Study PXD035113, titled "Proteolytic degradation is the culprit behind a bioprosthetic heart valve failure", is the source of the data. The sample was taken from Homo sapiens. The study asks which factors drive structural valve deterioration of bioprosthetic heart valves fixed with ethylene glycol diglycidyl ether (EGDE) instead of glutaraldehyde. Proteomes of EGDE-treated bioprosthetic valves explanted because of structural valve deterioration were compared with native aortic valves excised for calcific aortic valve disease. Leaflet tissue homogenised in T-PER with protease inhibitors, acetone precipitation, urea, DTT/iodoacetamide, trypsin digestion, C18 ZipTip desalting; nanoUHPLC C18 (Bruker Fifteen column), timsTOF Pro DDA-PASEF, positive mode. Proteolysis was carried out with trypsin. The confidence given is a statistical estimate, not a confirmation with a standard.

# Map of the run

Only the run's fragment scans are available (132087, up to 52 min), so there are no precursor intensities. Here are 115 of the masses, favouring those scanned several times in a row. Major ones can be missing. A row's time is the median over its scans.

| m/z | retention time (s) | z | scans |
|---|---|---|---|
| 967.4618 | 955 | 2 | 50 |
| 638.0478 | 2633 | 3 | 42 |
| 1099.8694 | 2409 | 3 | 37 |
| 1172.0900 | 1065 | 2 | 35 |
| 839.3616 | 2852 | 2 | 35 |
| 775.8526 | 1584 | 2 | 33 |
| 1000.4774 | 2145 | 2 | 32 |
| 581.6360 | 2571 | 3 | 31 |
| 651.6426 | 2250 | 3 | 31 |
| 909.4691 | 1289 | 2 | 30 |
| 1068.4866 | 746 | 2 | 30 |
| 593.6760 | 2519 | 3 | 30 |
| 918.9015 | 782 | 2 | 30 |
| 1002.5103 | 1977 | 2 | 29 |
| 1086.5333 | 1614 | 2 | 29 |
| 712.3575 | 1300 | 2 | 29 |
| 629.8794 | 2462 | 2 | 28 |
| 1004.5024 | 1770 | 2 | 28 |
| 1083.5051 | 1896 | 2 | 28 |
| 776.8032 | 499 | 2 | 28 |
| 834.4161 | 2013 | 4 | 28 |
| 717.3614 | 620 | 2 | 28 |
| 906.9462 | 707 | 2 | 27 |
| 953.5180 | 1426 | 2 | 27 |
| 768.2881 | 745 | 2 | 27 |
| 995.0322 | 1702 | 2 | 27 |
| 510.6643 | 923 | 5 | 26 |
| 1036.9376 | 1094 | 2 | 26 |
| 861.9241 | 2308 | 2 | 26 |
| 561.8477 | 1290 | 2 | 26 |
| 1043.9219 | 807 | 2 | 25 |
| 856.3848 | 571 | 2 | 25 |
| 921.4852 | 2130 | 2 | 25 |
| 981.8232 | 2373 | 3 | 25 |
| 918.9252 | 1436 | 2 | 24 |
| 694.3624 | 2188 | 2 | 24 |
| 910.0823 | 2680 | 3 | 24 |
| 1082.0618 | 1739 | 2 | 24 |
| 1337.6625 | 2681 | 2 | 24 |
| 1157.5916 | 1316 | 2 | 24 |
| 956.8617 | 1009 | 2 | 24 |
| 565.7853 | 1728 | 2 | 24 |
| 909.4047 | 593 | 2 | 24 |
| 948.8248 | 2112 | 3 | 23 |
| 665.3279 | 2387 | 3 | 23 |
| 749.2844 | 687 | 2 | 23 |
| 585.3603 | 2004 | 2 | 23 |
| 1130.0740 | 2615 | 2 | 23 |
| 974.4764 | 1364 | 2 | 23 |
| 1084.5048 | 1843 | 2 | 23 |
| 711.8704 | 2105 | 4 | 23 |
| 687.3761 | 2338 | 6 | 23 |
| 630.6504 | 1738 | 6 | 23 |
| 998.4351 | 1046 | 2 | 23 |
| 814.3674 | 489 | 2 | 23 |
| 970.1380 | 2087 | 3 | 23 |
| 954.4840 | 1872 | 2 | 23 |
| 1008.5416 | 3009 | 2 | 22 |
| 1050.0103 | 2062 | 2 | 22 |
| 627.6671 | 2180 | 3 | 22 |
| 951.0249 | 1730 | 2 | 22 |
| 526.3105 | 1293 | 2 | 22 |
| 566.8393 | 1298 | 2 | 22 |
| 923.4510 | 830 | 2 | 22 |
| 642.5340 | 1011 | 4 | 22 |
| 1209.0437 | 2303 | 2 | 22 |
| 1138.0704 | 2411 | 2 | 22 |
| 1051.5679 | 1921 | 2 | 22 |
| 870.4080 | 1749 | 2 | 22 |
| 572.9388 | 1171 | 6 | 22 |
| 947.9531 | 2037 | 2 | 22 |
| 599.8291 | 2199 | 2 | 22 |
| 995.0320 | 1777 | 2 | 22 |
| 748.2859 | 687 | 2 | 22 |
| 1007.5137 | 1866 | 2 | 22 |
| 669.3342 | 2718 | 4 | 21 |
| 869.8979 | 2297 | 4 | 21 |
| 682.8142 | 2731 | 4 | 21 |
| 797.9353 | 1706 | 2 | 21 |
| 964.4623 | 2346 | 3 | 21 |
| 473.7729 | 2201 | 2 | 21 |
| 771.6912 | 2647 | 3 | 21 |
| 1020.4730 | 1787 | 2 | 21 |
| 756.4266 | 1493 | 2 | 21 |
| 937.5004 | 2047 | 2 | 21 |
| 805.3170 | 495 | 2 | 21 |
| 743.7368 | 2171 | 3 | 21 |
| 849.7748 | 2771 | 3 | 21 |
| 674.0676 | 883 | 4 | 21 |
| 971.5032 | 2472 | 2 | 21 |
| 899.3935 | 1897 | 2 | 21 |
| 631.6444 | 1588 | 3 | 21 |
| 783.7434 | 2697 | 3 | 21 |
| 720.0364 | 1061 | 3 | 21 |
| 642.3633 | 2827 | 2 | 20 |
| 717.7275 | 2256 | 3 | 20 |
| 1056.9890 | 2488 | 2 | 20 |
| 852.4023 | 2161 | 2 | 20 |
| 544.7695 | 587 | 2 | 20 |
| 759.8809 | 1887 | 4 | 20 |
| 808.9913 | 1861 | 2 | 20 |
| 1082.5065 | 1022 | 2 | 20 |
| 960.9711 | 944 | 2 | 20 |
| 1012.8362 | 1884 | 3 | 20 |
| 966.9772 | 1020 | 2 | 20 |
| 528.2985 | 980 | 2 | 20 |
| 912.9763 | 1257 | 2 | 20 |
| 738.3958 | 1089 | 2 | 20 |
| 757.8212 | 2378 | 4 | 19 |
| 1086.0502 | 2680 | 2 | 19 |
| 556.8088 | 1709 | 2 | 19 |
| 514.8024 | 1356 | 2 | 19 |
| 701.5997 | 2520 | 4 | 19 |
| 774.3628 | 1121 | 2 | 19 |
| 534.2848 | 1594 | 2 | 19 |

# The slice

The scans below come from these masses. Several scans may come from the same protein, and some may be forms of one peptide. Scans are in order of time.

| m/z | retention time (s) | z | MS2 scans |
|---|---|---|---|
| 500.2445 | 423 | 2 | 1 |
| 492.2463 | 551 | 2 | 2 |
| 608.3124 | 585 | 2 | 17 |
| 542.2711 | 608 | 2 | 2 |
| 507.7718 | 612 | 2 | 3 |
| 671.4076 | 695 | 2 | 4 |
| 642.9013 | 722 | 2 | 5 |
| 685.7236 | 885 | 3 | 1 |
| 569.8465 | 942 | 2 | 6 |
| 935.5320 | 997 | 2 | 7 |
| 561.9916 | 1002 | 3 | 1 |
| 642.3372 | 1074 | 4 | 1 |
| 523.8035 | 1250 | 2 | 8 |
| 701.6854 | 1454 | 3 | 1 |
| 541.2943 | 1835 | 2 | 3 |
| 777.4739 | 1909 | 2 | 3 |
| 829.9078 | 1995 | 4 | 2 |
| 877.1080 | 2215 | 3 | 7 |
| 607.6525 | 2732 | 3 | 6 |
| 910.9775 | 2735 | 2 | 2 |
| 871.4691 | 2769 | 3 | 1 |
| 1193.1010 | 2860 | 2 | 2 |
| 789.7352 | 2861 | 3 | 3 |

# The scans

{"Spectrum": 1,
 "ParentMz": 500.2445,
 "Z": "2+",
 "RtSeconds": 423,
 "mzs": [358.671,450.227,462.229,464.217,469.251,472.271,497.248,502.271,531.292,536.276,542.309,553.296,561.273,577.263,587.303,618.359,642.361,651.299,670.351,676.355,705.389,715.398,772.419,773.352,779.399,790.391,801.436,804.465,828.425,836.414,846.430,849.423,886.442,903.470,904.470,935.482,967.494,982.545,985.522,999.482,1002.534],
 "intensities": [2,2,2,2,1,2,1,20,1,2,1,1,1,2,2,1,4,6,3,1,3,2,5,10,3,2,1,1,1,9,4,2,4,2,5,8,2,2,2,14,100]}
Candidates, best first:
* YGKDLM[Oxidation]EK	fair
From: Apolipoprotein A-II (APOA2, P02652), if the peptide is right
Fragment assignments: 464.217 b4, 536.276 y4, 587.303 y5-CH4SO, 651.299 y5, 715.398 y6-CH4SO, 772.419 y7-CH4SO, 779.399 y6, 836.414 y7, 999.482 parent

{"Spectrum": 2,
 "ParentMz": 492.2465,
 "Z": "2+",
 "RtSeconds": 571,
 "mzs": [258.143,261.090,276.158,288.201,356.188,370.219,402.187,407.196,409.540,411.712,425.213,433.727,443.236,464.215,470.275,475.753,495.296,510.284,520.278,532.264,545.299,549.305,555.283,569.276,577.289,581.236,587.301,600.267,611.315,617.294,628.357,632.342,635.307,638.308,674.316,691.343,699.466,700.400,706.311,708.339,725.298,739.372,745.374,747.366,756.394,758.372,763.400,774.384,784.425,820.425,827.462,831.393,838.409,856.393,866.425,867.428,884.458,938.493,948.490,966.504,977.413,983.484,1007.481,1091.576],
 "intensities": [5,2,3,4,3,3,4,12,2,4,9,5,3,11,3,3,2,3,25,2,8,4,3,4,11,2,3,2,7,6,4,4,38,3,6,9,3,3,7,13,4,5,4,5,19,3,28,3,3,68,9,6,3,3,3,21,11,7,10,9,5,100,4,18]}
Candidates, best first:
* YGKDLMEK	firm
From: Apolipoprotein A-II (APOA2, P02652)
Fragment assignments: 258.143 y2-H2O, 276.158 y2, 407.196 y3, 464.215 b4, 520.278 y4, 617.294 y5-H2O, 635.307 y5, 708.339 b6, 763.400 y6, 820.425 y7, 983.484 parent

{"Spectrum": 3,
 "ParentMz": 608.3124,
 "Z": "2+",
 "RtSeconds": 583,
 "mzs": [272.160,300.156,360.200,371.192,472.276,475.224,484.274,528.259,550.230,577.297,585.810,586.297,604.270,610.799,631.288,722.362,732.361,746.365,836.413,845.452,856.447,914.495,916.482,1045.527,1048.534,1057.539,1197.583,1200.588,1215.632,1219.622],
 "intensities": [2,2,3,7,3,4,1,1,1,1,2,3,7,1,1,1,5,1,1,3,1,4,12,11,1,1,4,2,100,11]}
Candidates, best first:
* LGEAVDELNQK	fair
From: Nesprin-1 (SYNE1, Q8NF91), if the peptide is right
Fragment assignments: 272.160 a3, 300.156 b3, 371.192 b4, 746.365 y6, 845.452 y7, 916.482 y8, 1045.527 y9, 1215.632 parent

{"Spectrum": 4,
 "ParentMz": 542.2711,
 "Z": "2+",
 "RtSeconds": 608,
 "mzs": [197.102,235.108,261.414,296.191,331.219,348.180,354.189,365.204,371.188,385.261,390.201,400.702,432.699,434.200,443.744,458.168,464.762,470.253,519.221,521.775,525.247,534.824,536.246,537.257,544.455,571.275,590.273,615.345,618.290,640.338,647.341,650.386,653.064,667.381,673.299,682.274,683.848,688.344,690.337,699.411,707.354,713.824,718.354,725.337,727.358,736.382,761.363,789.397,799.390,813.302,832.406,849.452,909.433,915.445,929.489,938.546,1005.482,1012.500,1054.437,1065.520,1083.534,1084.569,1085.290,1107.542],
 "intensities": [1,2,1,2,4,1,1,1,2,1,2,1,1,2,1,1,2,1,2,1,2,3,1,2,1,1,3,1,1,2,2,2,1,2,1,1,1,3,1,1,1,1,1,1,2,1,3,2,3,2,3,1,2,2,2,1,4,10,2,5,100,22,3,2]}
Candidates, best first:
* AYAAGFGDRR	good
From: Tenascin (TNC, P24821)
Fragment assignments: 235.108 b2, 331.219 y2, 354.189 y6++, 434.200 b5, 690.337 y6-NH3, 707.354 y6, 761.363 y7-NH3, 832.406 y8-NH3, 909.433 b9, 1012.500 y9, 1083.534 parent

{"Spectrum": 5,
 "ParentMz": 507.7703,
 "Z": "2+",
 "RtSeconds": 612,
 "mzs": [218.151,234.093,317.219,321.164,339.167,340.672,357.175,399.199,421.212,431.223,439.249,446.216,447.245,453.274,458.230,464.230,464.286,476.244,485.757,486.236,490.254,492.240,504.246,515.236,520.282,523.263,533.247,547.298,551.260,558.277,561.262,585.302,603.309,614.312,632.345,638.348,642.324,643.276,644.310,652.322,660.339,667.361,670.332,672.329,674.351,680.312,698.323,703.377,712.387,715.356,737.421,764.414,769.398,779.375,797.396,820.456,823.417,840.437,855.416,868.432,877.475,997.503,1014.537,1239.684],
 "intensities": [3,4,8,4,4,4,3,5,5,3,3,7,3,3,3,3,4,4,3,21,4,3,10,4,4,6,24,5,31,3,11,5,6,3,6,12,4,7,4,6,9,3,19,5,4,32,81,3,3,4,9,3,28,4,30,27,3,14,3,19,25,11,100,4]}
Candidates, best first:
* HGT[Dehydrated]VSSFVAK	good
From: Isoform C of Fibulin-1 (FBLN1, P23142-4)
Fragment assignments: 218.151 y2, 317.219 y3, 357.175 int. T[Dehydrated]VSS, 399.199 b8++, 421.212 int. VSSF, 439.249 y9++, 446.216 b5-H2O, 464.230 b5, 464.286 y4, 523.263 a6, 533.247 b6-H2O, 551.260 b6, 638.348 y6, 670.332 a7, 680.312 b7-H2O, 698.323 b7, 737.421 y7, 769.398 a8, 779.375 b8-H2O, 797.396 b8, 820.456 y8, 840.437 a9, 868.432 b9, 877.475 y9, 1014.537 parent

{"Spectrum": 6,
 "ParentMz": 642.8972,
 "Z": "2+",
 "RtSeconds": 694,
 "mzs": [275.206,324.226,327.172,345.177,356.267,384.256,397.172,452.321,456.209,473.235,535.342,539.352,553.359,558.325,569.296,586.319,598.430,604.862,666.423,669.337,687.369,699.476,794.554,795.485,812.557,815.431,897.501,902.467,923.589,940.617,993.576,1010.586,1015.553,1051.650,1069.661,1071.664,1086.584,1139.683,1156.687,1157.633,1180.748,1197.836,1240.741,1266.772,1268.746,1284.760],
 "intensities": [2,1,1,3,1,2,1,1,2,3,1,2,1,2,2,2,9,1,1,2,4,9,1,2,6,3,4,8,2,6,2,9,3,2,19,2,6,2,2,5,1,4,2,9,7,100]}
Candidates, best first:
* SKEQLTPLIKK	firm
From: Apolipoprotein A-II (APOA2, P02652)
Fragment assignments: 275.206 y2, 324.226 int. PLI, 345.177 b3, 452.321 int. PLIK, 456.209 b4-NH3, 473.235 b4, 558.325 a5, 569.296 b5-NH3, 586.319 b5, 598.430 y5, 687.369 b6, 699.476 y6, 794.554 y7-H2O, 812.557 y7, 897.501 b8, 923.589 y8-NH3, 940.617 y8, 1010.586 b9, 1051.650 y9-H2O, 1069.661 y9
Probable second peptide in the scan: KAAISGENAGLVR [z=2] - 815.431 y8, 902.467 y9, 1015.553 y10, 1086.584 y11, 1157.633 y12

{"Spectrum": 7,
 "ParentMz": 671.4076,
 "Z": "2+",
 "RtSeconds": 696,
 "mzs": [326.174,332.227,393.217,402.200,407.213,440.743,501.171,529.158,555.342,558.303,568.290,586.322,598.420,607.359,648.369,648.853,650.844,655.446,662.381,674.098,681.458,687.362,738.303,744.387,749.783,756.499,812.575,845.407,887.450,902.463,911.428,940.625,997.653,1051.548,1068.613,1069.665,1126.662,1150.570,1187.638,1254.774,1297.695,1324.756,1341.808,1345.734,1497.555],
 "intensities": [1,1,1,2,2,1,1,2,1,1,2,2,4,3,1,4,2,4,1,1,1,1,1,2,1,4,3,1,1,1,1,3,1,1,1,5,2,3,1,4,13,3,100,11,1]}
Candidates, best first:
* SK[Carbamidomethyl]EQLTPLIKK	speculative
* [Carbamidomethyl]-SKEQLTPLIKK	speculative
From: Apolipoprotein A-II (APOA2, P02652), if the peptide is right
Fragment assignments (top candidate): 402.200 b3, 598.420 y5, 681.458 y6-H2O, 744.387 b6, 812.575 y7, 940.625 y8, 1069.665 y9, 1254.774 y10, 1341.808 parent

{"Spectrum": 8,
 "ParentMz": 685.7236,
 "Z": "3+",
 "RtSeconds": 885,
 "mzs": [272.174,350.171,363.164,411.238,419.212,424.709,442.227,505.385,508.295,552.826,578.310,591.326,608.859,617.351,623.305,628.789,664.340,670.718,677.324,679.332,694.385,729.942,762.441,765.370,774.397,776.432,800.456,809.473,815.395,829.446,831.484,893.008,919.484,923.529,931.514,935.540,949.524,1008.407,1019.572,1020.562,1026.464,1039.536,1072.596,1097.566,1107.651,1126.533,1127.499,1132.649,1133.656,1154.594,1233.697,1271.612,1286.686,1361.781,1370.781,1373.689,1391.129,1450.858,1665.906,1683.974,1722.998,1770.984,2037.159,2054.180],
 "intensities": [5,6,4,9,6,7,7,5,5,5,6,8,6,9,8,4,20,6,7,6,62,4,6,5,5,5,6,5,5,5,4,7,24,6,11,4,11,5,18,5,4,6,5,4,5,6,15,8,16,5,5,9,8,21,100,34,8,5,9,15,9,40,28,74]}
Candidates, best first:
* K[Carbamidomethyl]VSPHSGVVALTKPVPEPR	tentative
* KVSPH[Carbamidomethyl]SGVVALTKPVPEPR	speculative
* [Carbamidomethyl]-KVSPHSGVVALTKPVPEPR	speculative
From: Isoform C of Fibulin-1 (FBLN1, P23142-4), if the peptide is right
Fragment assignments (top candidate): 272.174 y2, 617.351 b12++, 694.385 y6, 923.529 y8, 931.514 b9-NH3, 935.540 y18++, 1019.572 b10, 1107.651 y10, 1132.649 b11, 1233.697 b12, 1361.781 b13, 1683.974 y16, 1770.984 y17

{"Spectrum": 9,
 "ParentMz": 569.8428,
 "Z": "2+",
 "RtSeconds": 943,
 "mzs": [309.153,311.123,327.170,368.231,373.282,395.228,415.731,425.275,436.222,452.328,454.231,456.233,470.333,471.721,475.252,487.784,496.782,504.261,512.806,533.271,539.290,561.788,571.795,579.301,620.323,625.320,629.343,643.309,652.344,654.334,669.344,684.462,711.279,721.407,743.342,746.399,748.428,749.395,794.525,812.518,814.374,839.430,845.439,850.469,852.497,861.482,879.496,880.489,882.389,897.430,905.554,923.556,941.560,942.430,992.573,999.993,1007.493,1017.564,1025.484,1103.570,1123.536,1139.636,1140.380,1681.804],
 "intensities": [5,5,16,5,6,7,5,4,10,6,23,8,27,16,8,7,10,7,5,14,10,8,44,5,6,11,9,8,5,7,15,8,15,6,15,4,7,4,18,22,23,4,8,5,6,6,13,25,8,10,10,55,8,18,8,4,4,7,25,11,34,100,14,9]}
Candidates, best first:
* SKE[Dehydrated]QLTPLIK	fair
* S[Dehydrated]KEQLTPLIK	speculative
From: Apolipoprotein A-II (APOA2, P02652)
Fragment assignments (top candidate): 309.153 b3-H2O, 327.170 b3, 373.282 y3, 425.275 int. LTPL, 454.231 int. E[Dehydrated]QLT, 470.333 y4, 487.784 b9-H2O++, 669.344 b6, 684.462 y6, 749.395 b7-NH3, 794.525 y7-H2O, 812.518 y7, 861.482 b8-H2O, 879.496 b8, 905.554 y8-H2O, 923.556 y8, 992.573 b9

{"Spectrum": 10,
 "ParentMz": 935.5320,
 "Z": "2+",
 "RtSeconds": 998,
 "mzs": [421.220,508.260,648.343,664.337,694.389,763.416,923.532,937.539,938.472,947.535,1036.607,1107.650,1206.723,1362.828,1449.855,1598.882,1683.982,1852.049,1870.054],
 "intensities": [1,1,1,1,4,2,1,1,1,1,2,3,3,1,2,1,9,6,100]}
Candidates, best first:
* VSPHSGVVALTKPVPEPR	firm
From: Isoform C of Fibulin-1 (FBLN1, P23142-4)
Fragment assignments: 421.220 b4, 508.260 b5, 664.337 b7, 694.389 y6, 763.416 b8, 923.532 y8, 947.535 b10, 1036.607 y9, 1107.650 y10, 1206.723 y11, 1362.828 y13, 1449.855 y14, 1598.882 b16, 1683.982 y16, 1870.054 parent

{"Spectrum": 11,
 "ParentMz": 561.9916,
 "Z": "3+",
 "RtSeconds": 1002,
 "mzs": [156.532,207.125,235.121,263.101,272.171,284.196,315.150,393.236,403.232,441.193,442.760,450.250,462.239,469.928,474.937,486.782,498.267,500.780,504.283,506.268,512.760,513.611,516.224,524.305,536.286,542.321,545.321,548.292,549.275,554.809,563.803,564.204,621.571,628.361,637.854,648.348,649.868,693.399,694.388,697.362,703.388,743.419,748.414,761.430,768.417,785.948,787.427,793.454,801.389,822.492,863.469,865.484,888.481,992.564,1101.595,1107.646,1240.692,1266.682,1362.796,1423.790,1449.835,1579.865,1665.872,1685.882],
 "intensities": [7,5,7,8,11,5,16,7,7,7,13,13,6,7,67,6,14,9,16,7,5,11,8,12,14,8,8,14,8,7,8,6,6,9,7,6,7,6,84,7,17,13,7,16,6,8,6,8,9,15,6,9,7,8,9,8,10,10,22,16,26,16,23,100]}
Against scan 10, this peptide measures about 186.10 Da lighter. The peaks in common include that scan's y6, y10 and y14. Moved by the same mass: scan 10's b4 to 235.121 (b2 here), b10 to 761.430 (b8 here).
Candidates, best first:
* PHSGVVALTKPVPEPR	firm
From: Isoform C of Fibulin-1 (FBLN1, P23142-4)
Fragment assignments: 207.125 a2, 235.121 b2, 272.171 y2, 284.196 int. VAL, 403.232 y7-NH3++, 486.782 b10-H2O++, 498.267 y4, 545.321 y10-H2O++, 648.348 b7, 694.388 y6, 743.419 b8-H2O, 761.430 b8, 822.492 y7, 1107.646 y10, 1362.796 y13, 1449.835 y14

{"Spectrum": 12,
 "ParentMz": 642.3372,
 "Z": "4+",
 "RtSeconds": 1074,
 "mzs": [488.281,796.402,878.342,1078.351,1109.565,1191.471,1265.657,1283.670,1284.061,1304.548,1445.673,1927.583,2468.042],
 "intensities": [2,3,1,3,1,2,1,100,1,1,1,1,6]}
Candidates, best first: unknown

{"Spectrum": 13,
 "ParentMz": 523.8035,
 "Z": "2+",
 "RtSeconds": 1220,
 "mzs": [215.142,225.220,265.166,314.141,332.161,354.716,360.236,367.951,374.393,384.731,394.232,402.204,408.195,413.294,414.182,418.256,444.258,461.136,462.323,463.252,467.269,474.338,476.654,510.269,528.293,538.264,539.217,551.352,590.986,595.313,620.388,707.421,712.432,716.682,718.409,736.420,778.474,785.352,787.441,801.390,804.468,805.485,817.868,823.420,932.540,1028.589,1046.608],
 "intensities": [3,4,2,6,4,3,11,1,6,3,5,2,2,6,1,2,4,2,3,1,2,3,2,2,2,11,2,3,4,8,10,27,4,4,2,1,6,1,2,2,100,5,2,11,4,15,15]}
Candidates, best first:
* ELPSFLGKR	good
From: Protein S100-A4 (S100A4, P26447)
Fragment assignments: 215.142 a2, 332.161 int. PSF, 360.236 y3, 394.232 y7-NH3++, 620.388 y5, 707.421 y6, 787.441 y7-NH3, 804.468 y7

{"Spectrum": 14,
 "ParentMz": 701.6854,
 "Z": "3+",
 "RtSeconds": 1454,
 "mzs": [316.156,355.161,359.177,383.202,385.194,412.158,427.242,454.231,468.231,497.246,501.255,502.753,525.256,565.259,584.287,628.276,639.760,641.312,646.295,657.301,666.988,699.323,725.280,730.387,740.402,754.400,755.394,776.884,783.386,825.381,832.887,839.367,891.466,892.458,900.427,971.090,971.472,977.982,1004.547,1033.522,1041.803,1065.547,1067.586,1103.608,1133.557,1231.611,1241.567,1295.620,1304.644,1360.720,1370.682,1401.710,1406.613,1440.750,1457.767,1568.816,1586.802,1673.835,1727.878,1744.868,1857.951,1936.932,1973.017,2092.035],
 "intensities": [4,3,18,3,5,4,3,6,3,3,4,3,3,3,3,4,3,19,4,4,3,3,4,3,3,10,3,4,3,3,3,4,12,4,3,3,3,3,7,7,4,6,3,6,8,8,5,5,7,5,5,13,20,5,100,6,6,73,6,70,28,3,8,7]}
Candidates, best first:
* MNLASEPQEVLHIGSAHNR	firm
From: PDZ and LIM domain protein 1 (PDLIM1, O00151)
Fragment assignments: 355.161 int. EPQ, 359.177 b3, 454.231 int. PQEV, 584.287 y5, 628.276 b6-H2O, 641.312 y6, 646.295 b6, 754.400 y7, 891.466 y8, 977.982 y18-NH3++, 1004.547 y9, 1103.608 y10, 1360.720 y12, 1440.750 y13-NH3, 1457.767 y13, 1568.816 y14-H2O, 1586.802 y14, 1673.835 y15, 1727.878 y16-NH3, 1744.868 y16, 1857.951 y17

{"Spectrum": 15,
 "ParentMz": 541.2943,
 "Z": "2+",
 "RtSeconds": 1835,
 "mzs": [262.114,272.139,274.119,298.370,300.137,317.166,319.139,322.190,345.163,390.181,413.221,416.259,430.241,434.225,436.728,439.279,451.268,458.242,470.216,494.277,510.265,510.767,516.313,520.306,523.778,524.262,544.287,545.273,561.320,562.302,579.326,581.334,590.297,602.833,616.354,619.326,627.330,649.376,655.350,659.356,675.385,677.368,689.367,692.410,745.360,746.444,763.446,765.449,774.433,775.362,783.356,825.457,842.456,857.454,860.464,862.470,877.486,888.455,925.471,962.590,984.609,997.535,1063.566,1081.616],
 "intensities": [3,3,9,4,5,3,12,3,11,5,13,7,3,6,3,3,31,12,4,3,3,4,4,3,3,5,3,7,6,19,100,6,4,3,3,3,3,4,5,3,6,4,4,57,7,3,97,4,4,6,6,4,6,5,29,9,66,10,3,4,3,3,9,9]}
Candidates, best first: none found

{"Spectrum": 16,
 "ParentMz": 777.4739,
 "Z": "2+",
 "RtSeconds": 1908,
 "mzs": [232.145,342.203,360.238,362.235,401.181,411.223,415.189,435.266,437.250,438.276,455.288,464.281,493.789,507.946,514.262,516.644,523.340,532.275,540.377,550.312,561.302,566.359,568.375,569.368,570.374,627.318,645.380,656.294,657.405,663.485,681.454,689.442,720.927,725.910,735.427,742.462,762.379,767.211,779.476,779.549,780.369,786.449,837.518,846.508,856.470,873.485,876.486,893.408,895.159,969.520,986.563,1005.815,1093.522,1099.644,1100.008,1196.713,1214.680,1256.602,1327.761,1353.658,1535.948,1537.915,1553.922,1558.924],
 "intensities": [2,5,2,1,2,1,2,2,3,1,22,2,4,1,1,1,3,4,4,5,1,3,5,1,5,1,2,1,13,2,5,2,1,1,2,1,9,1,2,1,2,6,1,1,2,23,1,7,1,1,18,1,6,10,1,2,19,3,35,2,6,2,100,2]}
Candidates, best first:
* IILDLISESPIKGR	good
From: Heterogeneous nuclear ribonucleoprotein K (HNRNPK, P61978)
Fragment assignments: 232.145 y2, 342.203 int. ILD, 360.238 y3, 437.250 y8++, 455.288 b4, 493.789 y9++, 540.377 a5, 568.375 b5, 570.374 y5, 657.405 y6, 681.454 b6, 720.927 y13++, 786.449 y7, 873.485 y8, 969.520 y9-NH3, 986.563 y9, 1099.644 y10, 1214.680 y11, 1327.761 y12, 1553.922 parent

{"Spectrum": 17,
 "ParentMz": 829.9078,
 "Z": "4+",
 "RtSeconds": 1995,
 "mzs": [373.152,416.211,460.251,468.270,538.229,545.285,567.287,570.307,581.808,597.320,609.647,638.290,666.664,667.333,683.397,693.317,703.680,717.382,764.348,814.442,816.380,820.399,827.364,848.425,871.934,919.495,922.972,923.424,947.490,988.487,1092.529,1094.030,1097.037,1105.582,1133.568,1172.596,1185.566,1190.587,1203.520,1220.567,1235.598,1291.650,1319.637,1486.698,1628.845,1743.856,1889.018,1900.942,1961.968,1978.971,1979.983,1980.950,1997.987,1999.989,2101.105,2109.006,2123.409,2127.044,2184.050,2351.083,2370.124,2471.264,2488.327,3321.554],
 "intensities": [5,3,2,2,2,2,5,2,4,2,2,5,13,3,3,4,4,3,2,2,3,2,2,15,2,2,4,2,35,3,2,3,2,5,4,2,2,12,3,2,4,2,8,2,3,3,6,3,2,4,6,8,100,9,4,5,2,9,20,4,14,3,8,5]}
Candidates, best first:
* VDHQTGPIVWGEPGTN[Deamidated]GQHAFYQLIHQGTK	fair
* VDHQTGPIVWGEPGTNGQ[Deamidated]HAFYQLIHQGTK	speculative
* VDHQTGPIVWGEPGTNGQHAFYQ[Deamidated]LIHQGTK	speculative
From: Glucose-6-phosphate isomerase (GPI, P06744)
Fragment assignments (top candidate): 373.152 int. WGE, 416.211 y4-NH3, 567.287 b10++, 570.307 y5, 638.290 b6, 666.664 y18+++, 848.425 b8, 871.934 y15++, 919.495 a9, 947.490 b9, 1092.529 y20++, 1105.582 a10, 1133.568 b10, 1172.596 b11-H2O, 1185.566 y21++, 1190.587 b11, 1291.650 y23++, 1319.637 b12, 1900.942 y17, 1979.983 y18-H2O, 1980.950 y18-NH3, 1997.987 y18, 2109.006 y19-H2O, 2127.044 y19, 2184.050 y20, 2370.124 y21

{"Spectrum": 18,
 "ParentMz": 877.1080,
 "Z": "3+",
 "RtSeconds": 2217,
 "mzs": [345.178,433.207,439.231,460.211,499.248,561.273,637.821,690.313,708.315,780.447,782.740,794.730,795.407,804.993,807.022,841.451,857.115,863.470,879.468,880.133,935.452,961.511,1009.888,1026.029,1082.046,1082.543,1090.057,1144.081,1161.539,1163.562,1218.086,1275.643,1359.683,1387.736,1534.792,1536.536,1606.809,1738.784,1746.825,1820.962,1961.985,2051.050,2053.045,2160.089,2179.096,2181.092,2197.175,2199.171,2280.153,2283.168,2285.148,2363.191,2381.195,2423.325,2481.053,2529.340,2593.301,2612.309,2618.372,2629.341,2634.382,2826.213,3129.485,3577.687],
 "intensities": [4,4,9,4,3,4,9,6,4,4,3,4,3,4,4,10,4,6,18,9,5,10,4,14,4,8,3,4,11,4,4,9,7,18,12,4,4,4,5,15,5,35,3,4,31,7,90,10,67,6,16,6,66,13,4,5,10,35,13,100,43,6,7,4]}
Candidates, best first:
* TFTTQETITNAETAKEWFLQAAK	good
From: Glucose-6-phosphate isomerase (GPI, P06744)
Fragment assignments: 433.207 b4-H2O, 561.273 b5-H2O, 690.313 b6-H2O, 708.315 b6, 795.407 y14-NH3++, 863.470 y7, 961.511 y17++, 1026.029 y18++, 1090.057 y19++, 1606.809 y14, 1820.962 y16, 2051.050 y18, 2179.096 y19, 2280.153 y20, 2363.191 y21-H2O, 2381.195 y21

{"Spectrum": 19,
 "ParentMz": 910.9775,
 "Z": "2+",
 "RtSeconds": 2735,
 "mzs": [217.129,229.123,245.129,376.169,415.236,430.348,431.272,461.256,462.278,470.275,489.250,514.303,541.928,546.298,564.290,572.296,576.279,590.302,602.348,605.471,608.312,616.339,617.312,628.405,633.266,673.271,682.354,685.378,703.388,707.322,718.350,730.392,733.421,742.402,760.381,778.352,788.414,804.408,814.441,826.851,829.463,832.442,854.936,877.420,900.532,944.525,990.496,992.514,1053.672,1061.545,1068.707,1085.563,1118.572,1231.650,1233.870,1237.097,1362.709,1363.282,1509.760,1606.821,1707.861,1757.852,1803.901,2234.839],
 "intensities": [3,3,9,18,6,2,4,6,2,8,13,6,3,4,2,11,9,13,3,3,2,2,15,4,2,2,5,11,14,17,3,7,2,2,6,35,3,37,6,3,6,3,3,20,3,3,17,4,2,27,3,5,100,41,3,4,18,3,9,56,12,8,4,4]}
Candidates, best first:
* LTPFMLGALVAMYEHK	firm
From: Glucose-6-phosphate isomerase (GPI, P06744)
Fragment assignments: 245.129 int. PF, 376.169 int. PFM, 415.236 int. LVAM, 489.250 int. PFML, 572.296 b5-H2O, 576.279 y4, 590.302 b5, 616.339 y11++, 617.312 int. PFMLGA, 685.378 b6-H2O, 703.388 b6, 707.322 y5, 742.402 b7-H2O, 778.352 y6, 877.420 y7, 944.525 b9, 990.496 y8, 1061.545 y9, 1118.572 y10, 1231.650 y11, 1362.709 y12, 1509.760 y13, 1606.821 y14, 1707.861 y15

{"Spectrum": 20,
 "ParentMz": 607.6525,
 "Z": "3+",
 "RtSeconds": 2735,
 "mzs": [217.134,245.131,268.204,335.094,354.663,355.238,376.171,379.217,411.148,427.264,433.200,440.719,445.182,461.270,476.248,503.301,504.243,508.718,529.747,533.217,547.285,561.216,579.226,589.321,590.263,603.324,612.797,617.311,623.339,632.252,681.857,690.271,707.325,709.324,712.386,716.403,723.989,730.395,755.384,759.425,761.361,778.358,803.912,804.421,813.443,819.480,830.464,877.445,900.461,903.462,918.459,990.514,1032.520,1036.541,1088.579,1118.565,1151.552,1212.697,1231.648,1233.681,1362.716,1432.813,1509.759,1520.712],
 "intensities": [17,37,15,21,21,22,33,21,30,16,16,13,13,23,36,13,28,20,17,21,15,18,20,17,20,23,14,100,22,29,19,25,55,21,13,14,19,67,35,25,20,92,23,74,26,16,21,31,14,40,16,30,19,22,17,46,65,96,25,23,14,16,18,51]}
The same neutral mass as scan 19, at another charge and at about the same time. Shared peaks include scan 19's y5, y6, y8, y10, y11, y12 and y13.
Candidates, best first:
* LTPFMLGALVAMYEHK	firm
From: Glucose-6-phosphate isomerase (GPI, P06744)
Fragment assignments: 355.238 int. LGAL, 376.171 int. PFM, 561.216 int. MYEH, 617.311 int. PFMLGA, 681.857 y12++, 707.325 y5, 755.384 y13++, 778.358 y6, 803.912 y14++, 813.443 b8-H2O, 990.514 y8, 1118.565 y10, 1231.648 y11, 1362.716 y12, 1509.759 y13

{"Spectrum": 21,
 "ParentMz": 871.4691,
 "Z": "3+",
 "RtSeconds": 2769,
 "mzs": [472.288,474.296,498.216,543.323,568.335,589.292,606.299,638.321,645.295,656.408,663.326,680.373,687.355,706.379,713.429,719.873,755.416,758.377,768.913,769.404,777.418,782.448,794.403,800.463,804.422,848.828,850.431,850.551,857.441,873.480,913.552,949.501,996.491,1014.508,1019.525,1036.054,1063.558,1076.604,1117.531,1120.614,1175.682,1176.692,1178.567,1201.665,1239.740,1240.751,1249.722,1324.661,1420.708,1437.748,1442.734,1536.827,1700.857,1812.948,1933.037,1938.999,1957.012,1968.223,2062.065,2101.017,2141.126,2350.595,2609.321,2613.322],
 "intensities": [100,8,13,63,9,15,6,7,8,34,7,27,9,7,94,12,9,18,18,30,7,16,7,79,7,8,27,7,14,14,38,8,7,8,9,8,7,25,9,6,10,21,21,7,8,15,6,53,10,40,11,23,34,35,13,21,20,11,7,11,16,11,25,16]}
Candidates, best first:
* TAHISGLPPSTDFIVYLSGLAPSIR	good
From: Tenascin (TNC, P24821)
Fragment assignments: 472.288 y4, 498.216 int. PPSTD, 543.323 y5, 589.292 b12++, 656.408 y6, 680.373 b7, 713.429 y7, 768.913 b15++, 777.418 b8, 782.448 y8-H2O, 800.463 y8, 850.431 b16++, 913.552 y9, 1076.604 y10, 1175.682 y11, 1324.661 b13, 1437.748 b14, 1536.827 b15, 1812.948 b17, 1933.037 y18, 1938.999 b19-H2O, 1957.012 b19, 2141.126 b21

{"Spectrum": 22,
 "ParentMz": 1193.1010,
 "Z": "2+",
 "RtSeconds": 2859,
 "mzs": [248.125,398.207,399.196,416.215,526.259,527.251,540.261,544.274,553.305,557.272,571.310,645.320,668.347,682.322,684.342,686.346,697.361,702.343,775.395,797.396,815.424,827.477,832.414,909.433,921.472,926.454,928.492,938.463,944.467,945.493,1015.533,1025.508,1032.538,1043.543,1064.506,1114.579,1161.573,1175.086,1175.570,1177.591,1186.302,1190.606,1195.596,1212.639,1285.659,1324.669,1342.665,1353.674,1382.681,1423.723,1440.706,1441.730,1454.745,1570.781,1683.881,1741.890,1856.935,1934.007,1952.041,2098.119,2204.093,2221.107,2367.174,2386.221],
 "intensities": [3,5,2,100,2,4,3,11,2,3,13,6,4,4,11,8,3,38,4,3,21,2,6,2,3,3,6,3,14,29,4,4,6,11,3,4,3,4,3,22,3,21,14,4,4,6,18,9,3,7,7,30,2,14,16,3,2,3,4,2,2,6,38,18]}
Candidates, best first:
* AGTELVNFLSYFVELGTQPATQ	firm
From: Apolipoprotein A-II (APOA2, P02652)
Fragment assignments: 248.125 y2, 398.207 y4-H2O, 416.215 y4, 526.259 y5-H2O, 527.251 y5-NH3, 544.274 y5, 553.305 b6-H2O, 571.310 b6, 645.320 y6, 684.342 y7-H2O, 702.343 y7, 815.424 y8, 832.414 b8, 926.454 y9-H2O, 928.492 b9-NH3, 944.467 y9, 945.493 b9, 1032.538 b10, 1043.543 y10, 1177.591 b11-H2O, 1190.606 y11, 1195.596 b11, 1324.669 b12-H2O, 1342.665 b12, 1353.674 y12, 1423.723 b13-H2O, 1440.706 y13, 1441.730 b13, 1570.781 b14, 1683.881 b15, 2221.107 b21-H2O

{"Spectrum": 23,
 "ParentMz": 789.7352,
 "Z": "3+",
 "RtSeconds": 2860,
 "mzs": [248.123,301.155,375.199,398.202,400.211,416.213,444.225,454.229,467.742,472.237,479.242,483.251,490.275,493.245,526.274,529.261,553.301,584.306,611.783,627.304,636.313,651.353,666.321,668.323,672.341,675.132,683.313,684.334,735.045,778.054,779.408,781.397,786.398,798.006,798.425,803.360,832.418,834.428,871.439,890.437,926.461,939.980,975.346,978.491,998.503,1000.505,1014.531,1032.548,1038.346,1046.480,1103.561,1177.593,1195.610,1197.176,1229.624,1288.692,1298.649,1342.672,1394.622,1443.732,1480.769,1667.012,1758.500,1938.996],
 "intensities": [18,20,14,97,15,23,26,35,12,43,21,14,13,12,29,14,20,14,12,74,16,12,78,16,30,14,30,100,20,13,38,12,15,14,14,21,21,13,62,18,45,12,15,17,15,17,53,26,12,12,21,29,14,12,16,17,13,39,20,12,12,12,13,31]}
Candidates, best first: unassigned

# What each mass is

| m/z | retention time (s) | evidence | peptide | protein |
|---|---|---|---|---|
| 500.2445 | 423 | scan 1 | YGKDLM[Oxidation]EK (uncertain) | APOA2, if the peptide is right |
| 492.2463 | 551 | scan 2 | YGKDLMEK | APOA2 |
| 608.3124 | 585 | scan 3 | LGEAVDELNQK (uncertain) | SYNE1, if the peptide is right |
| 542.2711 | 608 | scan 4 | AYAAGFGDRR | TNC |
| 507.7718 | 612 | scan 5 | HGT[Dehydrated]VSSFVAK | FBLN1 |
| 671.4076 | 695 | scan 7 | SK[Carbamidomethyl]EQLTPLIKK (only a guess) | APOA2, if the peptide is right |
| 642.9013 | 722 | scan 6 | SKEQLTPLIKK | APOA2 |
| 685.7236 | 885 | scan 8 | K[Carbamidomethyl]VSPHSGVVALTKPVPEPR (uncertain) | FBLN1, if the peptide is right |
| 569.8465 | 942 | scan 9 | SKE[Dehydrated]QLTPLIK (site uncertain) | APOA2 |
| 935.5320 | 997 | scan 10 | VSPHSGVVALTKPVPEPR | FBLN1 |
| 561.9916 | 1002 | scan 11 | PHSGVVALTKPVPEPR | FBLN1 |
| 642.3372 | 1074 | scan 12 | unknown | - |
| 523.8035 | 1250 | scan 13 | ELPSFLGKR | S100A4 |
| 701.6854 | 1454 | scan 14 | MNLASEPQEVLHIGSAHNR | PDLIM1 |
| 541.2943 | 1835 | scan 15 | unknown | - |
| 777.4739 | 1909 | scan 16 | IILDLISESPIKGR | HNRNPK |
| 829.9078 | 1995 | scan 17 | VDHQTGPIVWGEPGTN[Deamidated]GQHAFYQLIHQGTK (site uncertain) | GPI |
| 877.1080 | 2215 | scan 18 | TFTTQETITNAETAKEWFLQAAK | GPI |
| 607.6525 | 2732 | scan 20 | LTPFMLGALVAMYEHK | GPI |
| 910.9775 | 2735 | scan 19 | LTPFMLGALVAMYEHK | GPI |
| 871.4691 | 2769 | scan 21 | TAHISGLPPSTDFIVYLSGLAPSIR | TNC |
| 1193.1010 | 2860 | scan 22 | AGTELVNFLSYFVELGTQPATQ | APOA2 |
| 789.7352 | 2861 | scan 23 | unknown | - |

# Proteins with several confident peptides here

- Scans 2, 6, 9 and 22: 4 peptides of Apolipoprotein A-II (APOA2, P02652). These scans cover residues 44-51 and 68-100 of its 100 residues. Scans 1 and 7 may belong here too.
- Scans 4 and 21: 2 peptides of Tenascin (TNC, P24821). These scans cover residues 1492-1516 and 2042-2051 of its 2201 residues.
- Scans 5, 10 and 11: 3 peptides of Isoform C of Fibulin-1 (FBLN1, P23142-4). These scans cover residues 635-652 and 665-674 of its 683 residues. Scan 8 may belong here too.
- Scans 17, 18, 19 and 20: 3 peptides of Glucose-6-phosphate isomerase (GPI, P06744). These scans cover residues 212-234, 371-400 and 482-497 of its 558 residues.